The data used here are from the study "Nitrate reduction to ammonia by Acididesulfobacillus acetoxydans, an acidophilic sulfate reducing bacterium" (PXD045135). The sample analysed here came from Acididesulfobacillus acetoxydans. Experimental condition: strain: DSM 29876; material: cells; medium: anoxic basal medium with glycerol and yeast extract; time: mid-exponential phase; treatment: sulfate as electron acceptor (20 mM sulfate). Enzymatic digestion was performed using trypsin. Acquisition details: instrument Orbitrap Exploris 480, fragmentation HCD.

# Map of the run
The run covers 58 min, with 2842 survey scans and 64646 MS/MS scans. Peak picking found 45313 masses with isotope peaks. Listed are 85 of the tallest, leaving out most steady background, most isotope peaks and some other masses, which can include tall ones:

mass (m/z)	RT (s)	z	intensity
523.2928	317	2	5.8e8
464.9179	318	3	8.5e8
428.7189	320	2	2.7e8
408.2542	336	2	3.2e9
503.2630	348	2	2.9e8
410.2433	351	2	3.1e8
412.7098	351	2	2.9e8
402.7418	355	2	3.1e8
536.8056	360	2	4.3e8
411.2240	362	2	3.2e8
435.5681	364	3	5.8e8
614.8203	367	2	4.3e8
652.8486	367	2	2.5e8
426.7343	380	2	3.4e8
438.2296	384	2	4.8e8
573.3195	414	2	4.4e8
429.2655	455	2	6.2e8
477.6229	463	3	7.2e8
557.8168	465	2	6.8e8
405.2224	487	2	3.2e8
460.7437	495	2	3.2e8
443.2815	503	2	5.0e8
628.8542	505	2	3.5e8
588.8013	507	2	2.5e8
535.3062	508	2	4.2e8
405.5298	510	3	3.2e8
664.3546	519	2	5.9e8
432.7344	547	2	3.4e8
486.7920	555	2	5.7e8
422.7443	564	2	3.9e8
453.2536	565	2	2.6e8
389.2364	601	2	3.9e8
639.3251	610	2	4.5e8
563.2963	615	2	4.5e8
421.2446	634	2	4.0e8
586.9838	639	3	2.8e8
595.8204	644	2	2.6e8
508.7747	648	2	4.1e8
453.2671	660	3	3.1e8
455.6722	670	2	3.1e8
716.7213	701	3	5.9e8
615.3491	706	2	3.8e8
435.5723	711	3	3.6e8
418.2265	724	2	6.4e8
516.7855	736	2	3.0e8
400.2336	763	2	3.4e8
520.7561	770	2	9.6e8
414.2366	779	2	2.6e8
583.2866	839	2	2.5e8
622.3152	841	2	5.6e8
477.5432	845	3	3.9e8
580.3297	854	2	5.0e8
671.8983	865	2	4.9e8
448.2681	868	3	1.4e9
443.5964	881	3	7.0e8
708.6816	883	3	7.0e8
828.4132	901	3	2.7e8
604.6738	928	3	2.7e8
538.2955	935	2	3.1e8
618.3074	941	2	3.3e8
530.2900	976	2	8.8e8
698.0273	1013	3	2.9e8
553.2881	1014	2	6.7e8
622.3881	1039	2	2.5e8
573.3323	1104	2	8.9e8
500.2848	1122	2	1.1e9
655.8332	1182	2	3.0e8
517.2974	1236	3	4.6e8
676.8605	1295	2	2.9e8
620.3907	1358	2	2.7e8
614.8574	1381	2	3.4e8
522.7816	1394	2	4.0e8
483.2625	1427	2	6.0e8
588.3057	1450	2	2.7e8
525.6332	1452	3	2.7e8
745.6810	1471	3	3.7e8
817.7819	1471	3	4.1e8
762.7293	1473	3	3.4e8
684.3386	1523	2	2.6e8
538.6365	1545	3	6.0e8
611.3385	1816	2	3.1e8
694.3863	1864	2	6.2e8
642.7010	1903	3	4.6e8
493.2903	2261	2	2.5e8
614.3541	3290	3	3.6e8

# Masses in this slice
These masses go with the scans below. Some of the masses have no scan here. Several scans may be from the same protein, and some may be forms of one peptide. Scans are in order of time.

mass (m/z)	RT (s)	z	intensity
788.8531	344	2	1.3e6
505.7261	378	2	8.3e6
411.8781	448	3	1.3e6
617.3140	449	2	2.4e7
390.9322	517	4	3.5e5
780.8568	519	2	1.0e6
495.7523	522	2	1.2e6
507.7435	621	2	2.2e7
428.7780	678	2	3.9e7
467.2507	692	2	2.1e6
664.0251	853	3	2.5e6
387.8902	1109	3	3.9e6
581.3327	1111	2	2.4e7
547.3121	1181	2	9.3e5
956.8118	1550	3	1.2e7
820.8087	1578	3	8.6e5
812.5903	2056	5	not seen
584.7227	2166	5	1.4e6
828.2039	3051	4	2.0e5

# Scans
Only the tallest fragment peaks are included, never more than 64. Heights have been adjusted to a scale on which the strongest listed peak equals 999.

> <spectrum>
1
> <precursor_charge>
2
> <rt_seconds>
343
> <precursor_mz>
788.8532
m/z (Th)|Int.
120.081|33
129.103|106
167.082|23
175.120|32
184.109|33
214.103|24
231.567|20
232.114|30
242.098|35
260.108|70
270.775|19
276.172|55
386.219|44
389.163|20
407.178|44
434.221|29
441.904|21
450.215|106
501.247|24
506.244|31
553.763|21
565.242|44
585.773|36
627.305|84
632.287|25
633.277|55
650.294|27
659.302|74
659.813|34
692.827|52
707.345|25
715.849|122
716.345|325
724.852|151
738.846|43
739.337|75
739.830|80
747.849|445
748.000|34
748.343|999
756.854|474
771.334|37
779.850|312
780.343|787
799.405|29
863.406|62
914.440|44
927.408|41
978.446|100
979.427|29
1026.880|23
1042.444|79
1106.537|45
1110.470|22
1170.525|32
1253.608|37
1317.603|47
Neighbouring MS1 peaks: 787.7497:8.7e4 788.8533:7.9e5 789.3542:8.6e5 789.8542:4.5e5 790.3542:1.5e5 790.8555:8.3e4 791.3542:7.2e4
Candidate peptides:
- QMFKDM(+15.99)SKDM(+15.99)QR 99%
Source protein: Ferritin-related protein (DEACI_2402, A0A8S0WP70)
Ion assignments: 120.081 is F immonium; 175.120 is y1; 232.114 is a2; 242.098 is b2-H2O; 260.108 is b2; 386.219 is y3-CH4SO; 389.163 is b3-H2O; 407.178 is b3; 450.215 is y3; 501.247 is y4-CH4SO; 565.242 is y4; 585.773 is y9++; 627.305 is y10-CH4SO++; 632.287 is b5-H2O; 633.277 is b5-NH3; 650.294 is b5; 659.302 is y10++; 756.854 is p-CH4SO++; 779.850 is p-H2O++; 780.343 is p-NH3++; 863.406 is y7-CH4SO; 927.408 is y7; 1042.444 is y8; 1106.537 is y9-CH4SO; 1110.470 is b9-NH3; 1170.525 is y9; 1253.608 is y10-CH4SO; 1317.603 is y10

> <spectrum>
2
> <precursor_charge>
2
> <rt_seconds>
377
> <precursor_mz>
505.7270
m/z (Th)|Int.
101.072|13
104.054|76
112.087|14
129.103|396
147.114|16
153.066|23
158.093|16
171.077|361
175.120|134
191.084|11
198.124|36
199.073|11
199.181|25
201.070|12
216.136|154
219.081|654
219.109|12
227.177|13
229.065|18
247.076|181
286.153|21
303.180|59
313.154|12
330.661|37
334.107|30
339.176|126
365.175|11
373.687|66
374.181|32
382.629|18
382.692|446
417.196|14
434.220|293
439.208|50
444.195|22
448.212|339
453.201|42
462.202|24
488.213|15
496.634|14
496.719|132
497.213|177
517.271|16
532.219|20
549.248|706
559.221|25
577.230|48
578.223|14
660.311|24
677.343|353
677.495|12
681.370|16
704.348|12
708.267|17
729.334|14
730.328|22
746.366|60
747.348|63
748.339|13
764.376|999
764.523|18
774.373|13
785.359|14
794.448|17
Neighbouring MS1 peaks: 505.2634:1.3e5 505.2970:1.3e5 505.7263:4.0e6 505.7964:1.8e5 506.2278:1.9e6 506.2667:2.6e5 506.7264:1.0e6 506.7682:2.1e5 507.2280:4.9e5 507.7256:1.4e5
Candidate peptides:
- DMSKDMQR 99%
Source protein: Ferritin-related protein (DEACI_2402, A0A8S0WP70)
Ion assignments: 101.072 is Q immonium; 104.054 is M immonium; 112.087 is R-NH3 immonium; 158.093 is y1-NH3; 175.120 is y1; 198.124 is int. SK-H2O; 216.136 is int. SK; 219.081 is a2; 229.065 is b2-H2O; 247.076 is b2; 286.153 is y2-NH3; 303.180 is y2; 330.661 is y5-NH3++; 334.107 is b3; 339.176 is y5++; 373.687 is y6-H2O++; 374.181 is y6-NH3++; 382.692 is y6++; 417.196 is y3-NH3; 434.220 is y3; 439.208 is y7-H2O++; 444.195 is b4-H2O; 448.212 is y7++; 462.202 is b4; 496.719 is p-H2O++; 497.213 is p-NH3++; 532.219 is y4-NH3; 549.248 is y4; 559.221 is b5-H2O; 577.230 is b5; 660.311 is y5-NH3; 677.343 is y5; 708.267 is b6; 746.366 is y6-H2O; 747.348 is y6-NH3; 764.376 is y6

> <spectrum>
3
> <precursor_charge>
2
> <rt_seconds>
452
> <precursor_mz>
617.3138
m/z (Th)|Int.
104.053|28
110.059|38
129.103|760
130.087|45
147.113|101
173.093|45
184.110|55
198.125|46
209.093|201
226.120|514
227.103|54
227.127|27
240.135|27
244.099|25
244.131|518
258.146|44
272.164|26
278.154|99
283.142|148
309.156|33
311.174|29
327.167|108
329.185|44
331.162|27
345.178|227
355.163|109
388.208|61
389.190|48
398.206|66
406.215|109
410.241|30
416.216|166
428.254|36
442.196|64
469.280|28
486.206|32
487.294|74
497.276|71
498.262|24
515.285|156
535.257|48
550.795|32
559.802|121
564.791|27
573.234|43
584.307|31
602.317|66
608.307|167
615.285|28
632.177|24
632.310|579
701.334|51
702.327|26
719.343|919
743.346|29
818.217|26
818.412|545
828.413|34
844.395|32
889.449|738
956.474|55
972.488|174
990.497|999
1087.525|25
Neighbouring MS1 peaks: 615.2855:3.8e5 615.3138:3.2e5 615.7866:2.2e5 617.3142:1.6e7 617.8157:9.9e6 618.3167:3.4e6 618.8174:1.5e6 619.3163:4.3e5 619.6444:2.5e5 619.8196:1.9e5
Candidate peptides:
- DKTAVSPEQMK 99%
Source protein: Septum site-determining protein MinD (DEACI_0055, A0A8S0VVG4)
Ion assignments: 104.053 is M immonium; 129.103 is y1-H2O; 130.087 is y1-NH3; 147.113 is y1; 173.093 is int. TA; 226.120 is b2-H2O; 227.103 is b2-NH3; 244.131 is b2; 258.146 is b5++; 272.164 is int. TAV; 278.154 is y2; 327.167 is b3-H2O; 345.178 is b3; 355.163 is int. PEQ; 389.190 is y3-NH3; 398.206 is b4-H2O; 406.215 is y3; 416.216 is b4; 442.196 is int. SPEQ; 486.206 is int. PEQM; 497.276 is b5-H2O; 498.262 is b5-NH3; 515.285 is b5; 535.257 is y4; 550.795 is y10-H2O++; 559.802 is y10++; 584.307 is b6-H2O; 602.317 is b6; 608.307 is p-H2O++; 615.285 is y5-NH3; 632.310 is y5; 701.334 is y6-H2O; 719.343 is y6; 818.412 is y7; 828.413 is b8; 889.449 is y8; 956.474 is b9; 972.488 is y9-H2O; 990.497 is y9

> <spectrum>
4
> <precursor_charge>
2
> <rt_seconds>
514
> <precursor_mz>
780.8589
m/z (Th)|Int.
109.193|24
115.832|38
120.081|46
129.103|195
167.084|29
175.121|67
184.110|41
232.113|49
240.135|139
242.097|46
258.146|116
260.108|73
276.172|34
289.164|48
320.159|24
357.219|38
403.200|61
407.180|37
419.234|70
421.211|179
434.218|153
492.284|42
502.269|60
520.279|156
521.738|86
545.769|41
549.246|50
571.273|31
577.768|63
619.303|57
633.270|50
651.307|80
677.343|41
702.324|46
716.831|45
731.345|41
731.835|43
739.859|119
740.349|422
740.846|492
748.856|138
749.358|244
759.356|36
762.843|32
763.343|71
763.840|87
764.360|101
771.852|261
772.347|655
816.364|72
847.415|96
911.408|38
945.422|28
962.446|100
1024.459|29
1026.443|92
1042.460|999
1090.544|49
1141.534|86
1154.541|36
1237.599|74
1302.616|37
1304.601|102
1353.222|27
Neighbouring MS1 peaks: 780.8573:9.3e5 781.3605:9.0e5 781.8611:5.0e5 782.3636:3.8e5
Relative to scan 1, this peptide measures about 15.99 Da lighter. Recurring here: that scan's b2, b3 and y1. Moved by the same mass: scan 1's y3 to 434.218, y4 to 549.246, y7 to 911.408, y8 to 1026.443, y9 to 1154.541.
Candidate peptides:
- QMFKDM(+15.99)SKDMQR 99%
Source protein: Ferritin-related protein (DEACI_2402, A0A8S0WP70)
Ion assignments: 120.081 is F immonium; 175.121 is y1; 232.113 is a2; 242.097 is b2-H2O; 260.108 is b2; 407.180 is b3; 434.218 is y3; 545.769 is y9-CH4SO++; 549.246 is y4; 577.768 is y9++; 619.303 is y10-CH4SO++; 633.270 is b5-NH3; 651.307 is y10++; 677.343 is y5; 716.831 is y11++; 748.856 is p-CH4SO++; 749.358 is p-CH4SO++ 13C; 764.360 is y6; 771.852 is p-H2O++; 772.347 is p-NH3++; 847.415 is y7-CH4SO; 911.408 is y7; 962.446 is y8-CH4SO; 1026.443 is y8; 1090.544 is y9-CH4SO; 1154.541 is y9; 1237.599 is y10-CH4SO
Probably mixed in: EKYVPEGGPSGGDGGR (2+, m/z 781.37): 258.146 is b2; 289.164 is y3; 421.211 is b3; 520.279 is b4; 702.324 is y8; 816.364 is y10; 1042.460 is y12; 1141.534 is y13; 1304.601 is y14

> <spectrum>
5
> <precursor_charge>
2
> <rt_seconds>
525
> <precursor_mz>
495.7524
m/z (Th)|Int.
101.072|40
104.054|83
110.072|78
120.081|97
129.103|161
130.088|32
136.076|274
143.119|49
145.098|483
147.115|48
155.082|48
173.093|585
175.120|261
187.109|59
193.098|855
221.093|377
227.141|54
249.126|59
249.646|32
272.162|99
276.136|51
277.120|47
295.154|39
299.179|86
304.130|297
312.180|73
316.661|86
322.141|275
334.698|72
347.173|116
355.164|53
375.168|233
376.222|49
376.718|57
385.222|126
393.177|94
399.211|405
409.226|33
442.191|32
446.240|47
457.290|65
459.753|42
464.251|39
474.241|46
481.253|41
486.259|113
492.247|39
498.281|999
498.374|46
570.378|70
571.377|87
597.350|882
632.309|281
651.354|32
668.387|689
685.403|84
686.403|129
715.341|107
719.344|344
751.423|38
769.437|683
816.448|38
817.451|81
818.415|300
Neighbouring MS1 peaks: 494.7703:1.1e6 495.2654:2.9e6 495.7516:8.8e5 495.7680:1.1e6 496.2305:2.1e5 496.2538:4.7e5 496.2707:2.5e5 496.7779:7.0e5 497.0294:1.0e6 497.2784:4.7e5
Compared with scan 3, the neutral mass is about 243.12 Da lighter. The peaks in common include that scan's y1, y5, y6 and y7. Moved by the same mass: scan 3's b4 to 173.093 (b2 here), b5 to 272.162 (b3 here).
Candidate peptides:
- TAVSPEQMK 99%
Source protein: Septum site-determining protein MinD (DEACI_0055, A0A8S0VVG4)
Ion assignments: 101.072 is Q immonium; 104.054 is M immonium; 129.103 is y1-H2O; 130.088 is y1-NH3; 145.098 is a2; 147.115 is y1; 155.082 is b2-H2O; 173.093 is b2; 272.162 is b3; 316.661 is y5++; 355.164 is int. PEQ; 632.309 is y5; 719.344 is y6; 818.415 is y7

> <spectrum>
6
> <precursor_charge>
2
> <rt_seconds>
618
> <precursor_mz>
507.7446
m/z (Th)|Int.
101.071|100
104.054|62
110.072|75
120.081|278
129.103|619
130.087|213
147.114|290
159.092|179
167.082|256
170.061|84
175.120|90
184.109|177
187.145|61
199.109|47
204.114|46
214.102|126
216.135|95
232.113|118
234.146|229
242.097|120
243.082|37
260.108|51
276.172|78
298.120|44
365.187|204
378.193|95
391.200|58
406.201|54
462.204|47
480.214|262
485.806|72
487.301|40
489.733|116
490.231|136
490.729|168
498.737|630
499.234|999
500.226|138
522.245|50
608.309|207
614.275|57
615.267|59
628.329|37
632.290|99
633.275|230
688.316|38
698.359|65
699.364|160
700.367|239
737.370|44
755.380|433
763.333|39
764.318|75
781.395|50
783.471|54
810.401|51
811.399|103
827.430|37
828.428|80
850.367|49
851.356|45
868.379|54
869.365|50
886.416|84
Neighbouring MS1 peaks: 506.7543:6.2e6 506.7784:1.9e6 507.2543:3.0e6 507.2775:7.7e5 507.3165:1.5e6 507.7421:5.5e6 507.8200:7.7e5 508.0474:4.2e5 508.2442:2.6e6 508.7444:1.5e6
Relative to scan 4, this peptide measures about 546.23 Da lighter. The peaks in common include that scan's b2. Shifted by that mass, divided by the ion's charge: that scan's y7 to 365.187 (y3 here), y8 to 480.214 (y4 here), y9 to 608.309 (y5 here), y10++ to 378.193 (y6++ here).
Candidate peptides:
- QMFKDMSK 99%
Source protein: Ferritin-related protein (DEACI_2402, A0A8S0WP70)
Ion assignments: 101.071 is a1; 104.054 is M immonium; 120.081 is F immonium; 129.103 is y1-H2O; 130.087 is y1-NH3; 147.114 is y1; 216.135 is y2-H2O; 232.113 is a2; 234.146 is y2; 242.097 is b2-H2O; 243.082 is b2-NH3; 260.108 is b2; 276.172 is int. FK; 365.187 is y3; 378.193 is y6++; 391.200 is int. FKD; 462.204 is y4-H2O; 480.214 is y4; 498.737 is p-H2O++; 499.234 is p-NH3++; 522.245 is int. MFKD; 608.309 is y5; 632.290 is b5-H2O; 633.275 is b5-NH3; 737.370 is y6-H2O; 755.380 is y6; 763.333 is b6-H2O; 764.318 is b6-NH3; 850.367 is b7-H2O; 868.379 is b7; 886.416 is y7

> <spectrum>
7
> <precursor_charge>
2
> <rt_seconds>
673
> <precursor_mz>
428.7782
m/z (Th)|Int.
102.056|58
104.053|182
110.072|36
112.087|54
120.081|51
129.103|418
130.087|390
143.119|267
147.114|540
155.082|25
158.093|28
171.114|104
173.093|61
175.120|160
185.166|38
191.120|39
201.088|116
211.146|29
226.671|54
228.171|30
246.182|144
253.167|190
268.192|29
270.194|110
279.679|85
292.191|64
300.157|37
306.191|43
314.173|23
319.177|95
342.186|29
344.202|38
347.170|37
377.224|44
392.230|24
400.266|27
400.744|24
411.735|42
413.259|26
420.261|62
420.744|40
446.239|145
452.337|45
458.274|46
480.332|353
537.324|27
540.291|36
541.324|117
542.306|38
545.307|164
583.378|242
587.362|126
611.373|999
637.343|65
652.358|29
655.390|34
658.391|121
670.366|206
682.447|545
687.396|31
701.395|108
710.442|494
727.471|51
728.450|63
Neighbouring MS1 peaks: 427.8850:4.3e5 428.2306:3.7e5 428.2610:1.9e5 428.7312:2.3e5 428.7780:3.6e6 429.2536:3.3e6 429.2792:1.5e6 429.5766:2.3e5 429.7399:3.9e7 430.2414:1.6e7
Candidate peptides:
- IRPLMVK 90%
Source protein: Septum site-determining protein MinD (DEACI_0055, A0A8S0VVG4)
Ion assignments: 104.053 is M immonium; 112.087 is R-NH3 immonium; 129.103 is y1-H2O; 130.087 is y1-NH3; 147.114 is y1; 211.146 is int. PL; 228.171 is y2-H2O; 246.182 is y2; 253.167 is b2-NH3; 270.194 is b2; 306.191 is b5++; 342.186 is int. PLM; 344.202 is int. LMV; 377.224 is y3; 420.261 is p-NH3++; 452.337 is a4; 480.332 is b4; 583.378 is a5; 587.362 is y5; 611.373 is b5; 682.447 is a6; 710.442 is b6
Probably mixed in: AEIVVGDR (2+, m/z 429.74): 175.120 is y1; 201.088 is b2; 314.173 is b3; 347.170 is y3; 446.239 is y4; 545.307 is y5; 658.391 is y6

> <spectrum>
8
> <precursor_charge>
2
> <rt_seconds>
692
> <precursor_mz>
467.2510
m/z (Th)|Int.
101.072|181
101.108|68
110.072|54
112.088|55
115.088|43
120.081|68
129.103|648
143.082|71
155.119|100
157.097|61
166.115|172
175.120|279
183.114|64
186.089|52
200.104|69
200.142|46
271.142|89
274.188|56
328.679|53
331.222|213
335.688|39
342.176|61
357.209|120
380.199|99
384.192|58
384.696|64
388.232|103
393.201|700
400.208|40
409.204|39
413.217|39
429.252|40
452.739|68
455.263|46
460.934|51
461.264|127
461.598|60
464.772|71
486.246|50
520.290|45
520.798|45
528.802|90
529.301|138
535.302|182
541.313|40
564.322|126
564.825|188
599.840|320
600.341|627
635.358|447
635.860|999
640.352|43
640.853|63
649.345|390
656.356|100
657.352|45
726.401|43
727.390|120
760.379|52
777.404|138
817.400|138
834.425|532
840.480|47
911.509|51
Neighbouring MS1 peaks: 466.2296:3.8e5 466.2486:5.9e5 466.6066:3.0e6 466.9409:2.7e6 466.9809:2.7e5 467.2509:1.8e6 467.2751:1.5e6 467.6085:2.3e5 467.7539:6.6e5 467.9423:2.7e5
Candidate peptides:
- VGQNFNVR 99%
Source protein: ResB protein (DEACI_1030, A0A8S0XVJ1)
Ion assignments: 101.072 is Q immonium; 112.088 is R-NH3 immonium; 120.081 is F immonium; 129.103 is a2; 157.097 is b2; 175.120 is y1; 274.188 is y2; 388.232 is y3; 409.204 is y7-NH3++; 535.302 is y4; 649.345 is y5; 760.379 is y6-NH3; 777.404 is y6; 817.400 is y7-NH3; 834.425 is y7

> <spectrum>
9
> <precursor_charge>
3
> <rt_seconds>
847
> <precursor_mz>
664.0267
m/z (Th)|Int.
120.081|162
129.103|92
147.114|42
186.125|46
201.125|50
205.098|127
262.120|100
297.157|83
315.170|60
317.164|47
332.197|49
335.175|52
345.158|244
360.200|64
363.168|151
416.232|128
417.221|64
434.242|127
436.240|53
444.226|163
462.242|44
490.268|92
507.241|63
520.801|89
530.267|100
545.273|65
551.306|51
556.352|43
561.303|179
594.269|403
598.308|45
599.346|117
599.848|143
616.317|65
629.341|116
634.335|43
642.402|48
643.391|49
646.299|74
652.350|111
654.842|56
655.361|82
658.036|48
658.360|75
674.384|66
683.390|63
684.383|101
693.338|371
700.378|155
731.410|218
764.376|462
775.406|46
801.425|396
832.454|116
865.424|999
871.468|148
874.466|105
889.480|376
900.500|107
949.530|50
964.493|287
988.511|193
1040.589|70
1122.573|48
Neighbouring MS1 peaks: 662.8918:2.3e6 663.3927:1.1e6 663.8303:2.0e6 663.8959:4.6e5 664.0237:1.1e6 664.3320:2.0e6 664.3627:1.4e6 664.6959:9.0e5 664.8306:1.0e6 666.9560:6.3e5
Candidate peptides:
- GGVGKTTTTANLGTGLASAGQK 90%
Source protein: Septum site-determining protein MinD (DEACI_0055, A0A8S0VVG4)
Ion assignments: 129.103 is y1-H2O; 147.114 is y1; 186.125 is a3; 315.170 is y3-NH3; 332.197 is y3; 436.240 is y10-H2O++; 490.268 is y5; 551.306 is b12++; 561.303 is y6; 658.036 is p-H2O+++; 658.360 is p-NH3+++; 674.384 is y7; 684.383 is b8-H2O; 731.410 is y8; 832.454 is y9; 871.468 is y10-H2O; 874.466 is b10; 889.480 is y10; 988.511 is b11
Probably mixed in: FGGTVTAVSM(+15.99)GGAR (2+, m/z 663.83): 205.098 is b2; 262.120 is b3; 360.200 is y4; 363.168 is b4; 462.242 is b5; 507.241 is y5; 594.269 is y6; 693.338 is y7; 764.376 is y8; 865.424 is y9; 964.493 is y10

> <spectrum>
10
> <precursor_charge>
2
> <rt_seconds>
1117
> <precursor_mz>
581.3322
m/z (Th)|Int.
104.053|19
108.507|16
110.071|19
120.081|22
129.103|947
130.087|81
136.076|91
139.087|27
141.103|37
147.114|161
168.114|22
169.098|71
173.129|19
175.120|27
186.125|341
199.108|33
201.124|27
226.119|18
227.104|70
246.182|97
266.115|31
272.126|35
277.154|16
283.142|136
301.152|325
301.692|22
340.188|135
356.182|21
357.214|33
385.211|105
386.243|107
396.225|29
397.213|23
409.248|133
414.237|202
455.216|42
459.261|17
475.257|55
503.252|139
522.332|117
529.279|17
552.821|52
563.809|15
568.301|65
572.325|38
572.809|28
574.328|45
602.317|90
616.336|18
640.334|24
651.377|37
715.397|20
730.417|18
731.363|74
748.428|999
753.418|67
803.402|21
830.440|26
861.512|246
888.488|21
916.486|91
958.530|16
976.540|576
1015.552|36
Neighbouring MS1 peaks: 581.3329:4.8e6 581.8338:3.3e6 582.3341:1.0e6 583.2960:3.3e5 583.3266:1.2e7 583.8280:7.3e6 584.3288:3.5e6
Candidate peptides:
- GKDLPELYVK 99%
Source protein: CRISPR-associated protein TM1802 (DEACI_0127, A0A8S0Y048)
Ion assignments: 129.103 is y1-H2O; 130.087 is y1-NH3; 136.076 is Y immonium; 147.114 is y1; 168.114 is b2-H2O; 169.098 is b2-NH3; 186.125 is b2; 199.108 is int. PE-CO; 227.104 is int. PE; 246.182 is y2; 277.154 is int. LY; 283.142 is b3-H2O; 301.152 is b3; 340.188 is int. LPE; 357.214 is int. KDL; 386.243 is a4; 396.225 is b4-H2O; 397.213 is b4-NH3; 409.248 is y3; 414.237 is b4; 455.216 is int. DLPE; 503.252 is int. PELY; 522.332 is y4; 552.821 is y9++; 572.325 is p-H2O++; 640.334 is b6; 651.377 is y5; 730.417 is y6-H2O; 748.428 is y6; 753.418 is b7; 861.512 is y7; 888.488 is a8; 916.486 is b8; 958.530 is y8-H2O; 976.540 is y8; 1015.552 is b9

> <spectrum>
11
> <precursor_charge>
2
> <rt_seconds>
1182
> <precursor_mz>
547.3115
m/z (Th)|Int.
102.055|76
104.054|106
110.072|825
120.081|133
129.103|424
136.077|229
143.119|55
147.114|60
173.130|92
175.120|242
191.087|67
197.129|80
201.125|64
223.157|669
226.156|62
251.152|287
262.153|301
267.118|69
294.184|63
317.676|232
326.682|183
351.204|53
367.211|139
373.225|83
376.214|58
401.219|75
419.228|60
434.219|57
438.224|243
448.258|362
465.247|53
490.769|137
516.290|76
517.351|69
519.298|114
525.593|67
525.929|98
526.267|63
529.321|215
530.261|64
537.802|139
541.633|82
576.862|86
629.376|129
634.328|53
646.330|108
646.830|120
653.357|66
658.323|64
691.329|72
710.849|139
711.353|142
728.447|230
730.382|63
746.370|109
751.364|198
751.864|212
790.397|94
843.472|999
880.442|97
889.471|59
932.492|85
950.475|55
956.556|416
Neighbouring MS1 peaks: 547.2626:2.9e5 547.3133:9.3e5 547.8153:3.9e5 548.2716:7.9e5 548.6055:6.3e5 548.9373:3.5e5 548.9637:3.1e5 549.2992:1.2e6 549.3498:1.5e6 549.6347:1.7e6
Candidate peptides:
- HIDVLNNRL 99%
Source protein: Ferritin-related protein (DEACI_2402, A0A8S0WP70)
Ion assignments: 110.072 is H immonium; 223.157 is a2; 251.152 is b2; 465.247 is b4; 516.290 is y4; 629.376 is y5; 728.447 is y6; 843.472 is y7; 956.556 is y8

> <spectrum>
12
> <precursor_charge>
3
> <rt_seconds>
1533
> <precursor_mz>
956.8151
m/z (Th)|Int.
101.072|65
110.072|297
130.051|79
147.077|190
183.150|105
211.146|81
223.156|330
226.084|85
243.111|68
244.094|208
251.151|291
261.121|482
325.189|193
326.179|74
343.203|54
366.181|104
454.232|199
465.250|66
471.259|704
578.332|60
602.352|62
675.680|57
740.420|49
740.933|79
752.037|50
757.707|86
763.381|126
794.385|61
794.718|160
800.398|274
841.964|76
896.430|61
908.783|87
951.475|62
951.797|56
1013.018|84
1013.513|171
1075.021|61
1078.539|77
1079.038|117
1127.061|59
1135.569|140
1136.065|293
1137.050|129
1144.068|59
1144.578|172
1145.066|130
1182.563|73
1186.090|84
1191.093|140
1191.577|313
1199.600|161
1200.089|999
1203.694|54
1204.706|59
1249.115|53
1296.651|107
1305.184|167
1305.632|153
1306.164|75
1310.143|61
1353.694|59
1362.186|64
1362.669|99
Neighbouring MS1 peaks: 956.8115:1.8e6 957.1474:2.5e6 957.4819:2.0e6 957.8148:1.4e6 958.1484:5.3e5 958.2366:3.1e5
Candidate peptides:
- HIDVLNNRLKYISDNNDMNQPLNQ 99%
Source protein: Ferritin-related protein (DEACI_2402, A0A8S0WP70)
Ion assignments: 101.072 is Q immonium; 110.072 is H immonium; 130.051 is y1-NH3; 147.077 is y1; 183.150 is int. PL-CO; 211.146 is int. PL; 223.156 is a2; 243.111 is y2-H2O; 244.094 is y2-NH3; 251.151 is b2; 261.121 is y2; 325.189 is int. PLN; 366.181 is b3; 454.232 is y4-NH3; 465.250 is b4; 471.259 is y4; 578.332 is b5; 602.352 is b10++; 740.420 is b12++; 1013.018 is b17++; 1013.513 is b17++ 13C; 1078.539 is b18++; 1079.038 is b18++ 13C; 1127.061 is b19-NH3++; 1135.569 is b19++; 1136.065 is b19++ 13C; 1137.050 is y19-H2O++; 1191.093 is b20-NH3++; 1199.600 is b20++; 1203.694 is b10; 1204.706 is b10 13C

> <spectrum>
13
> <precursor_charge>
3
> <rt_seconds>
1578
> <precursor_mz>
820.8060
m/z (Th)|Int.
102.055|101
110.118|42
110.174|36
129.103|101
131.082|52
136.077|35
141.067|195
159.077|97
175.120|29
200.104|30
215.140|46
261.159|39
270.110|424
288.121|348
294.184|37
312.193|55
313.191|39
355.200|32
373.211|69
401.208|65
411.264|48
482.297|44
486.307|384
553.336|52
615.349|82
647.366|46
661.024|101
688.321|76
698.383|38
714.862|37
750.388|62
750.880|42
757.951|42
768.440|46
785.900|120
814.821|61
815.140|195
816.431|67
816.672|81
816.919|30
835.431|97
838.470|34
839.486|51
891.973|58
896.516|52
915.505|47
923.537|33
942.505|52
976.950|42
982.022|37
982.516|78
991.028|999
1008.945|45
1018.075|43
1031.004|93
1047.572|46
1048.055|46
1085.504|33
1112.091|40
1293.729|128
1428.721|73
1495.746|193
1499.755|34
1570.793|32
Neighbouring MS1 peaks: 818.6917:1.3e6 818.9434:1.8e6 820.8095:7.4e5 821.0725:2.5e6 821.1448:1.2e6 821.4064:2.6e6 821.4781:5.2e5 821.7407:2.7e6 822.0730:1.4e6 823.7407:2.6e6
Candidate peptides:
- QALIKDKRFENLYLLPAAQTK 90%
Source protein: Septum site-determining protein MinD (DEACI_0055, A0A8S0VVG4)
Ion assignments: 102.055 is E immonium; 129.103 is y1-H2O; 136.077 is Y immonium; 200.104 is b2; 313.191 is b3; 615.349 is y6; 815.140 is p-NH3+++; 896.516 is y15++; 923.537 is b15++; 1018.075 is y17++

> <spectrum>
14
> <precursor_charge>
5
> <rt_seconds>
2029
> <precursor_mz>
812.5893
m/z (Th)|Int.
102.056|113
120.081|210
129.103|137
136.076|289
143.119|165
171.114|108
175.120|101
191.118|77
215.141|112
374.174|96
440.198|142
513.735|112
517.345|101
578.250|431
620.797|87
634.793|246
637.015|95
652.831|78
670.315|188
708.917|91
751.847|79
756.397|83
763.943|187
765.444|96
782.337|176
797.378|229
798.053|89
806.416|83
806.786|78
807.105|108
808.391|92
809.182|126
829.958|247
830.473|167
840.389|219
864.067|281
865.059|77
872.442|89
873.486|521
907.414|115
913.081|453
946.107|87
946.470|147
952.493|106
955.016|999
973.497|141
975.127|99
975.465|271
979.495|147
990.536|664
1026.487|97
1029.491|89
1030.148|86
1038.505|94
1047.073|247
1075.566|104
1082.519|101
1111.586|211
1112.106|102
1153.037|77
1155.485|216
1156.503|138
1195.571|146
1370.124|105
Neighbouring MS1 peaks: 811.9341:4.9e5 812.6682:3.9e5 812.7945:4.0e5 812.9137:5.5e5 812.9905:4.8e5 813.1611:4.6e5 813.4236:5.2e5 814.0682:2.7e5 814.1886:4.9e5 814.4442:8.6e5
Candidate peptides:
- AVASAQSSLGTYSVFAESTQDQSAKQMFKDMSKDMQR 90%
Source protein: Ferritin-related protein (DEACI_2402, A0A8S0WP70)
Ion assignments: 102.056 is E immonium; 120.081 is F immonium; 136.076 is Y immonium; 143.119 is a2; 171.114 is b2; 175.120 is y1; 374.174 is y6-NH3++; 634.793 is y10-NH3++; 797.378 is y20+++; 809.182 is p-NH3^5; 840.389 is y21+++; 864.067 is y22+++; 872.442 is b10; 907.414 is y15-NH3++; 913.081 is y23+++; 946.107 is y24+++; 973.497 is b11; 975.127 is y25+++; 975.465 is y25+++ 13C; 1029.491 is y26+++; 1195.571 is y20++

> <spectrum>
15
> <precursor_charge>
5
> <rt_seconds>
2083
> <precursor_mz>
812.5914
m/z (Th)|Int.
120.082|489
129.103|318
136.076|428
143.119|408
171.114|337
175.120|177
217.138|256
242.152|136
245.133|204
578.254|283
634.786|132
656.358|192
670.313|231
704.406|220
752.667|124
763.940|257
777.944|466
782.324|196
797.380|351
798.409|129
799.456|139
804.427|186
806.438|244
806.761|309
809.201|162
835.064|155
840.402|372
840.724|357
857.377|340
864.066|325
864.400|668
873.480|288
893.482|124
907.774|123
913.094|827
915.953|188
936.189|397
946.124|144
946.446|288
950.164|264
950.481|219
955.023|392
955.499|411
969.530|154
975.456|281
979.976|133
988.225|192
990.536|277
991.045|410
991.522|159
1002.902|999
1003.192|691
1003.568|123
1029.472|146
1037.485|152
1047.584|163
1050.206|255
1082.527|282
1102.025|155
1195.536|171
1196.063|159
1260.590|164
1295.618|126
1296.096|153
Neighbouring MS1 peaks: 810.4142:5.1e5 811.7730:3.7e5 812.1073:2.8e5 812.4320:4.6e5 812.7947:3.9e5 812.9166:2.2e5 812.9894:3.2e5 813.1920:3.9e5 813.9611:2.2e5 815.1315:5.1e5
Same precursor as scan 14. The peaks in common include that scan's b2, y1, y20+++, y21+++, y22+++, y23+++, y24+++ and y26+++.
Candidate peptides:
- AVASAQSSLGTYSVFAESTQDQSAKQMFKDMSKDMQR 90%
Source protein: Ferritin-related protein (DEACI_2402, A0A8S0WP70)
Ion assignments: 120.082 is F immonium; 136.076 is Y immonium; 143.119 is a2; 171.114 is b2; 175.120 is y1; 242.152 is b3; 634.786 is y10-NH3++; 797.380 is y20+++; 798.409 is b9-NH3; 840.402 is y21+++; 864.066 is y22+++; 864.400 is y22+++ 13C; 913.094 is y23+++; 915.953 is y15++; 946.124 is y24+++; 955.499 is b11-H2O; 979.976 is y16++; 1029.472 is y26+++; 1037.485 is y17++; 1195.536 is y20++; 1295.618 is b36+++

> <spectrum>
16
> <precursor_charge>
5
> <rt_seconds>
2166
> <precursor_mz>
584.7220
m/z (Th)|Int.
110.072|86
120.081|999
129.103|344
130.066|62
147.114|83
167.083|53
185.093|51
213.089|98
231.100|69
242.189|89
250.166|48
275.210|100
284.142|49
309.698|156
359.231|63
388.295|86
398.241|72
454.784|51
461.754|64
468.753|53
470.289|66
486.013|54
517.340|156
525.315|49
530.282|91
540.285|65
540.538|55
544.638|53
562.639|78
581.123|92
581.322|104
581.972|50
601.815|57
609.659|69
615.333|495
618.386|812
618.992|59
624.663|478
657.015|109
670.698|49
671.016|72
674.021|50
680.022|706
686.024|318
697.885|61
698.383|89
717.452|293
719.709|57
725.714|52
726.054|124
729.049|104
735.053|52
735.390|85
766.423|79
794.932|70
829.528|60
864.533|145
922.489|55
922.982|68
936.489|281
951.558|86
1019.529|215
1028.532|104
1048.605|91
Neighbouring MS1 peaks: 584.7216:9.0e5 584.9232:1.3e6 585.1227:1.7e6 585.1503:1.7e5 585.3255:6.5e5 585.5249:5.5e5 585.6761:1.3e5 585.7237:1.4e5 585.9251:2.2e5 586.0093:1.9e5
Candidate peptides: none found

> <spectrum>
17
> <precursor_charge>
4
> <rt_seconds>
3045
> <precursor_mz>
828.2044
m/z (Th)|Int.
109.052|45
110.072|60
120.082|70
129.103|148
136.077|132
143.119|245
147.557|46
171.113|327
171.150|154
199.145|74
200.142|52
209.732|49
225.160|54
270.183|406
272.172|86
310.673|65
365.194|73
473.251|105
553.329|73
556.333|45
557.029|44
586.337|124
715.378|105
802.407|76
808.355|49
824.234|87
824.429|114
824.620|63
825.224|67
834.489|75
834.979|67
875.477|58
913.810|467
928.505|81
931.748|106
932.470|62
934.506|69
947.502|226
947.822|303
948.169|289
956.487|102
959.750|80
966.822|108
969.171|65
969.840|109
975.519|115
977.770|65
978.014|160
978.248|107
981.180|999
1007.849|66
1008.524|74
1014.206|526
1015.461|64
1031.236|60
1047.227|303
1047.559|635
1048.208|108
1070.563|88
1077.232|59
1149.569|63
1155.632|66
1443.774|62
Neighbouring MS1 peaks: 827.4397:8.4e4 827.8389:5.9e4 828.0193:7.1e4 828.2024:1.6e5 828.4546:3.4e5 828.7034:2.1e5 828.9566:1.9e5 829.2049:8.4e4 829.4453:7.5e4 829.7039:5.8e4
Candidate peptides:
- AVVVTTPEMSAVRDADRIIGLLEASELSNPR 90%
Source protein: Septum site-determining protein MinD (DEACI_0055, A0A8S0VVG4)
Ion assignments: 143.119 is a2; 171.113 is b2; 171.150 is int. VV-CO; 199.145 is int. VV; 270.183 is b3; 272.172 is y2; 473.251 is y4; 553.329 is b6-H2O; 586.337 is y5; 715.378 is y6; 802.407 is y7; 834.489 is y15++; 913.810 is y25+++; 928.505 is b9; 947.502 is y26+++; 956.487 is b18++; 975.519 is b28+++; 981.180 is y27+++; 1014.206 is y28+++; 1047.227 is y29+++; 1047.559 is y29+++ 13C

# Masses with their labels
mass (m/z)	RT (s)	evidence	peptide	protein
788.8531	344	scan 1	QMFKDM(+15.99)SKDM(+15.99)QR	Ferritin-related protein (A0A8S0WP70)
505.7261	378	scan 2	DMSKDMQR	Ferritin-related protein (A0A8S0WP70)
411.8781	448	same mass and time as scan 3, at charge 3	DKTAVSPEQMK	Septum site-determining protein MinD (A0A8S0VVG4)
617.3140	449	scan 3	DKTAVSPEQMK	Septum site-determining protein MinD (A0A8S0VVG4)
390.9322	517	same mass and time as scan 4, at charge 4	QMFKDM(+15.99)SKDMQR	Ferritin-related protein (A0A8S0WP70)
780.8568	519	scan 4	QMFKDM(+15.99)SKDMQR	Ferritin-related protein (A0A8S0WP70)
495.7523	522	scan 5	TAVSPEQMK	Septum site-determining protein MinD (A0A8S0VVG4)
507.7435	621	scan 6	QMFKDMSK	Ferritin-related protein (A0A8S0WP70)
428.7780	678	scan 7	IRPLMVK	Septum site-determining protein MinD (A0A8S0VVG4)
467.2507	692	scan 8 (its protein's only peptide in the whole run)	VGQNFNVR	ResB protein (A0A8S0XVJ1) (rests on one peptide)
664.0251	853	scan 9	GGVGKTTTTANLGTGLASAGQK	Septum site-determining protein MinD (A0A8S0VVG4)
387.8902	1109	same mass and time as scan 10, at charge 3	GKDLPELYVK	CRISPR-associated protein TM1802 (A0A8S0Y048)
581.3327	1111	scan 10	GKDLPELYVK	CRISPR-associated protein TM1802 (A0A8S0Y048)
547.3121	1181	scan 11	HIDVLNNRL	Ferritin-related protein (A0A8S0WP70)
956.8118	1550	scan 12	HIDVLNNRLKYISDNNDMNQPLNQ	Ferritin-related protein (A0A8S0WP70)
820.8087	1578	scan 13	QALIKDKRFENLYLLPAAQTK	Septum site-determining protein MinD (A0A8S0VVG4)
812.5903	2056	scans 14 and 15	AVASAQSSLGTYSVFAESTQDQSAKQMFKDMSKDMQR	Ferritin-related protein (A0A8S0WP70)
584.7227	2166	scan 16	unassigned	-
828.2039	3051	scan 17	AVVVTTPEMSAVRDADRIIGLLEASELSNPR	Septum site-determining protein MinD (A0A8S0VVG4)

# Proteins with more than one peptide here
- Scans 1, 2, 4, 6, 11, 12, 14 and 15: 6 peptides of Ferritin-related protein (DEACI_2402, A0A8S0WP70). These scans cover residues 10-70 of its 70 residues.
- Scans 3, 5, 7, 9, 13 and 17: 6 peptides of Septum site-determining protein MinD (DEACI_0055, A0A8S0VVG4). These scans cover residues 12-33, 72-103, 138-168 and 174-180 of its 264 residues.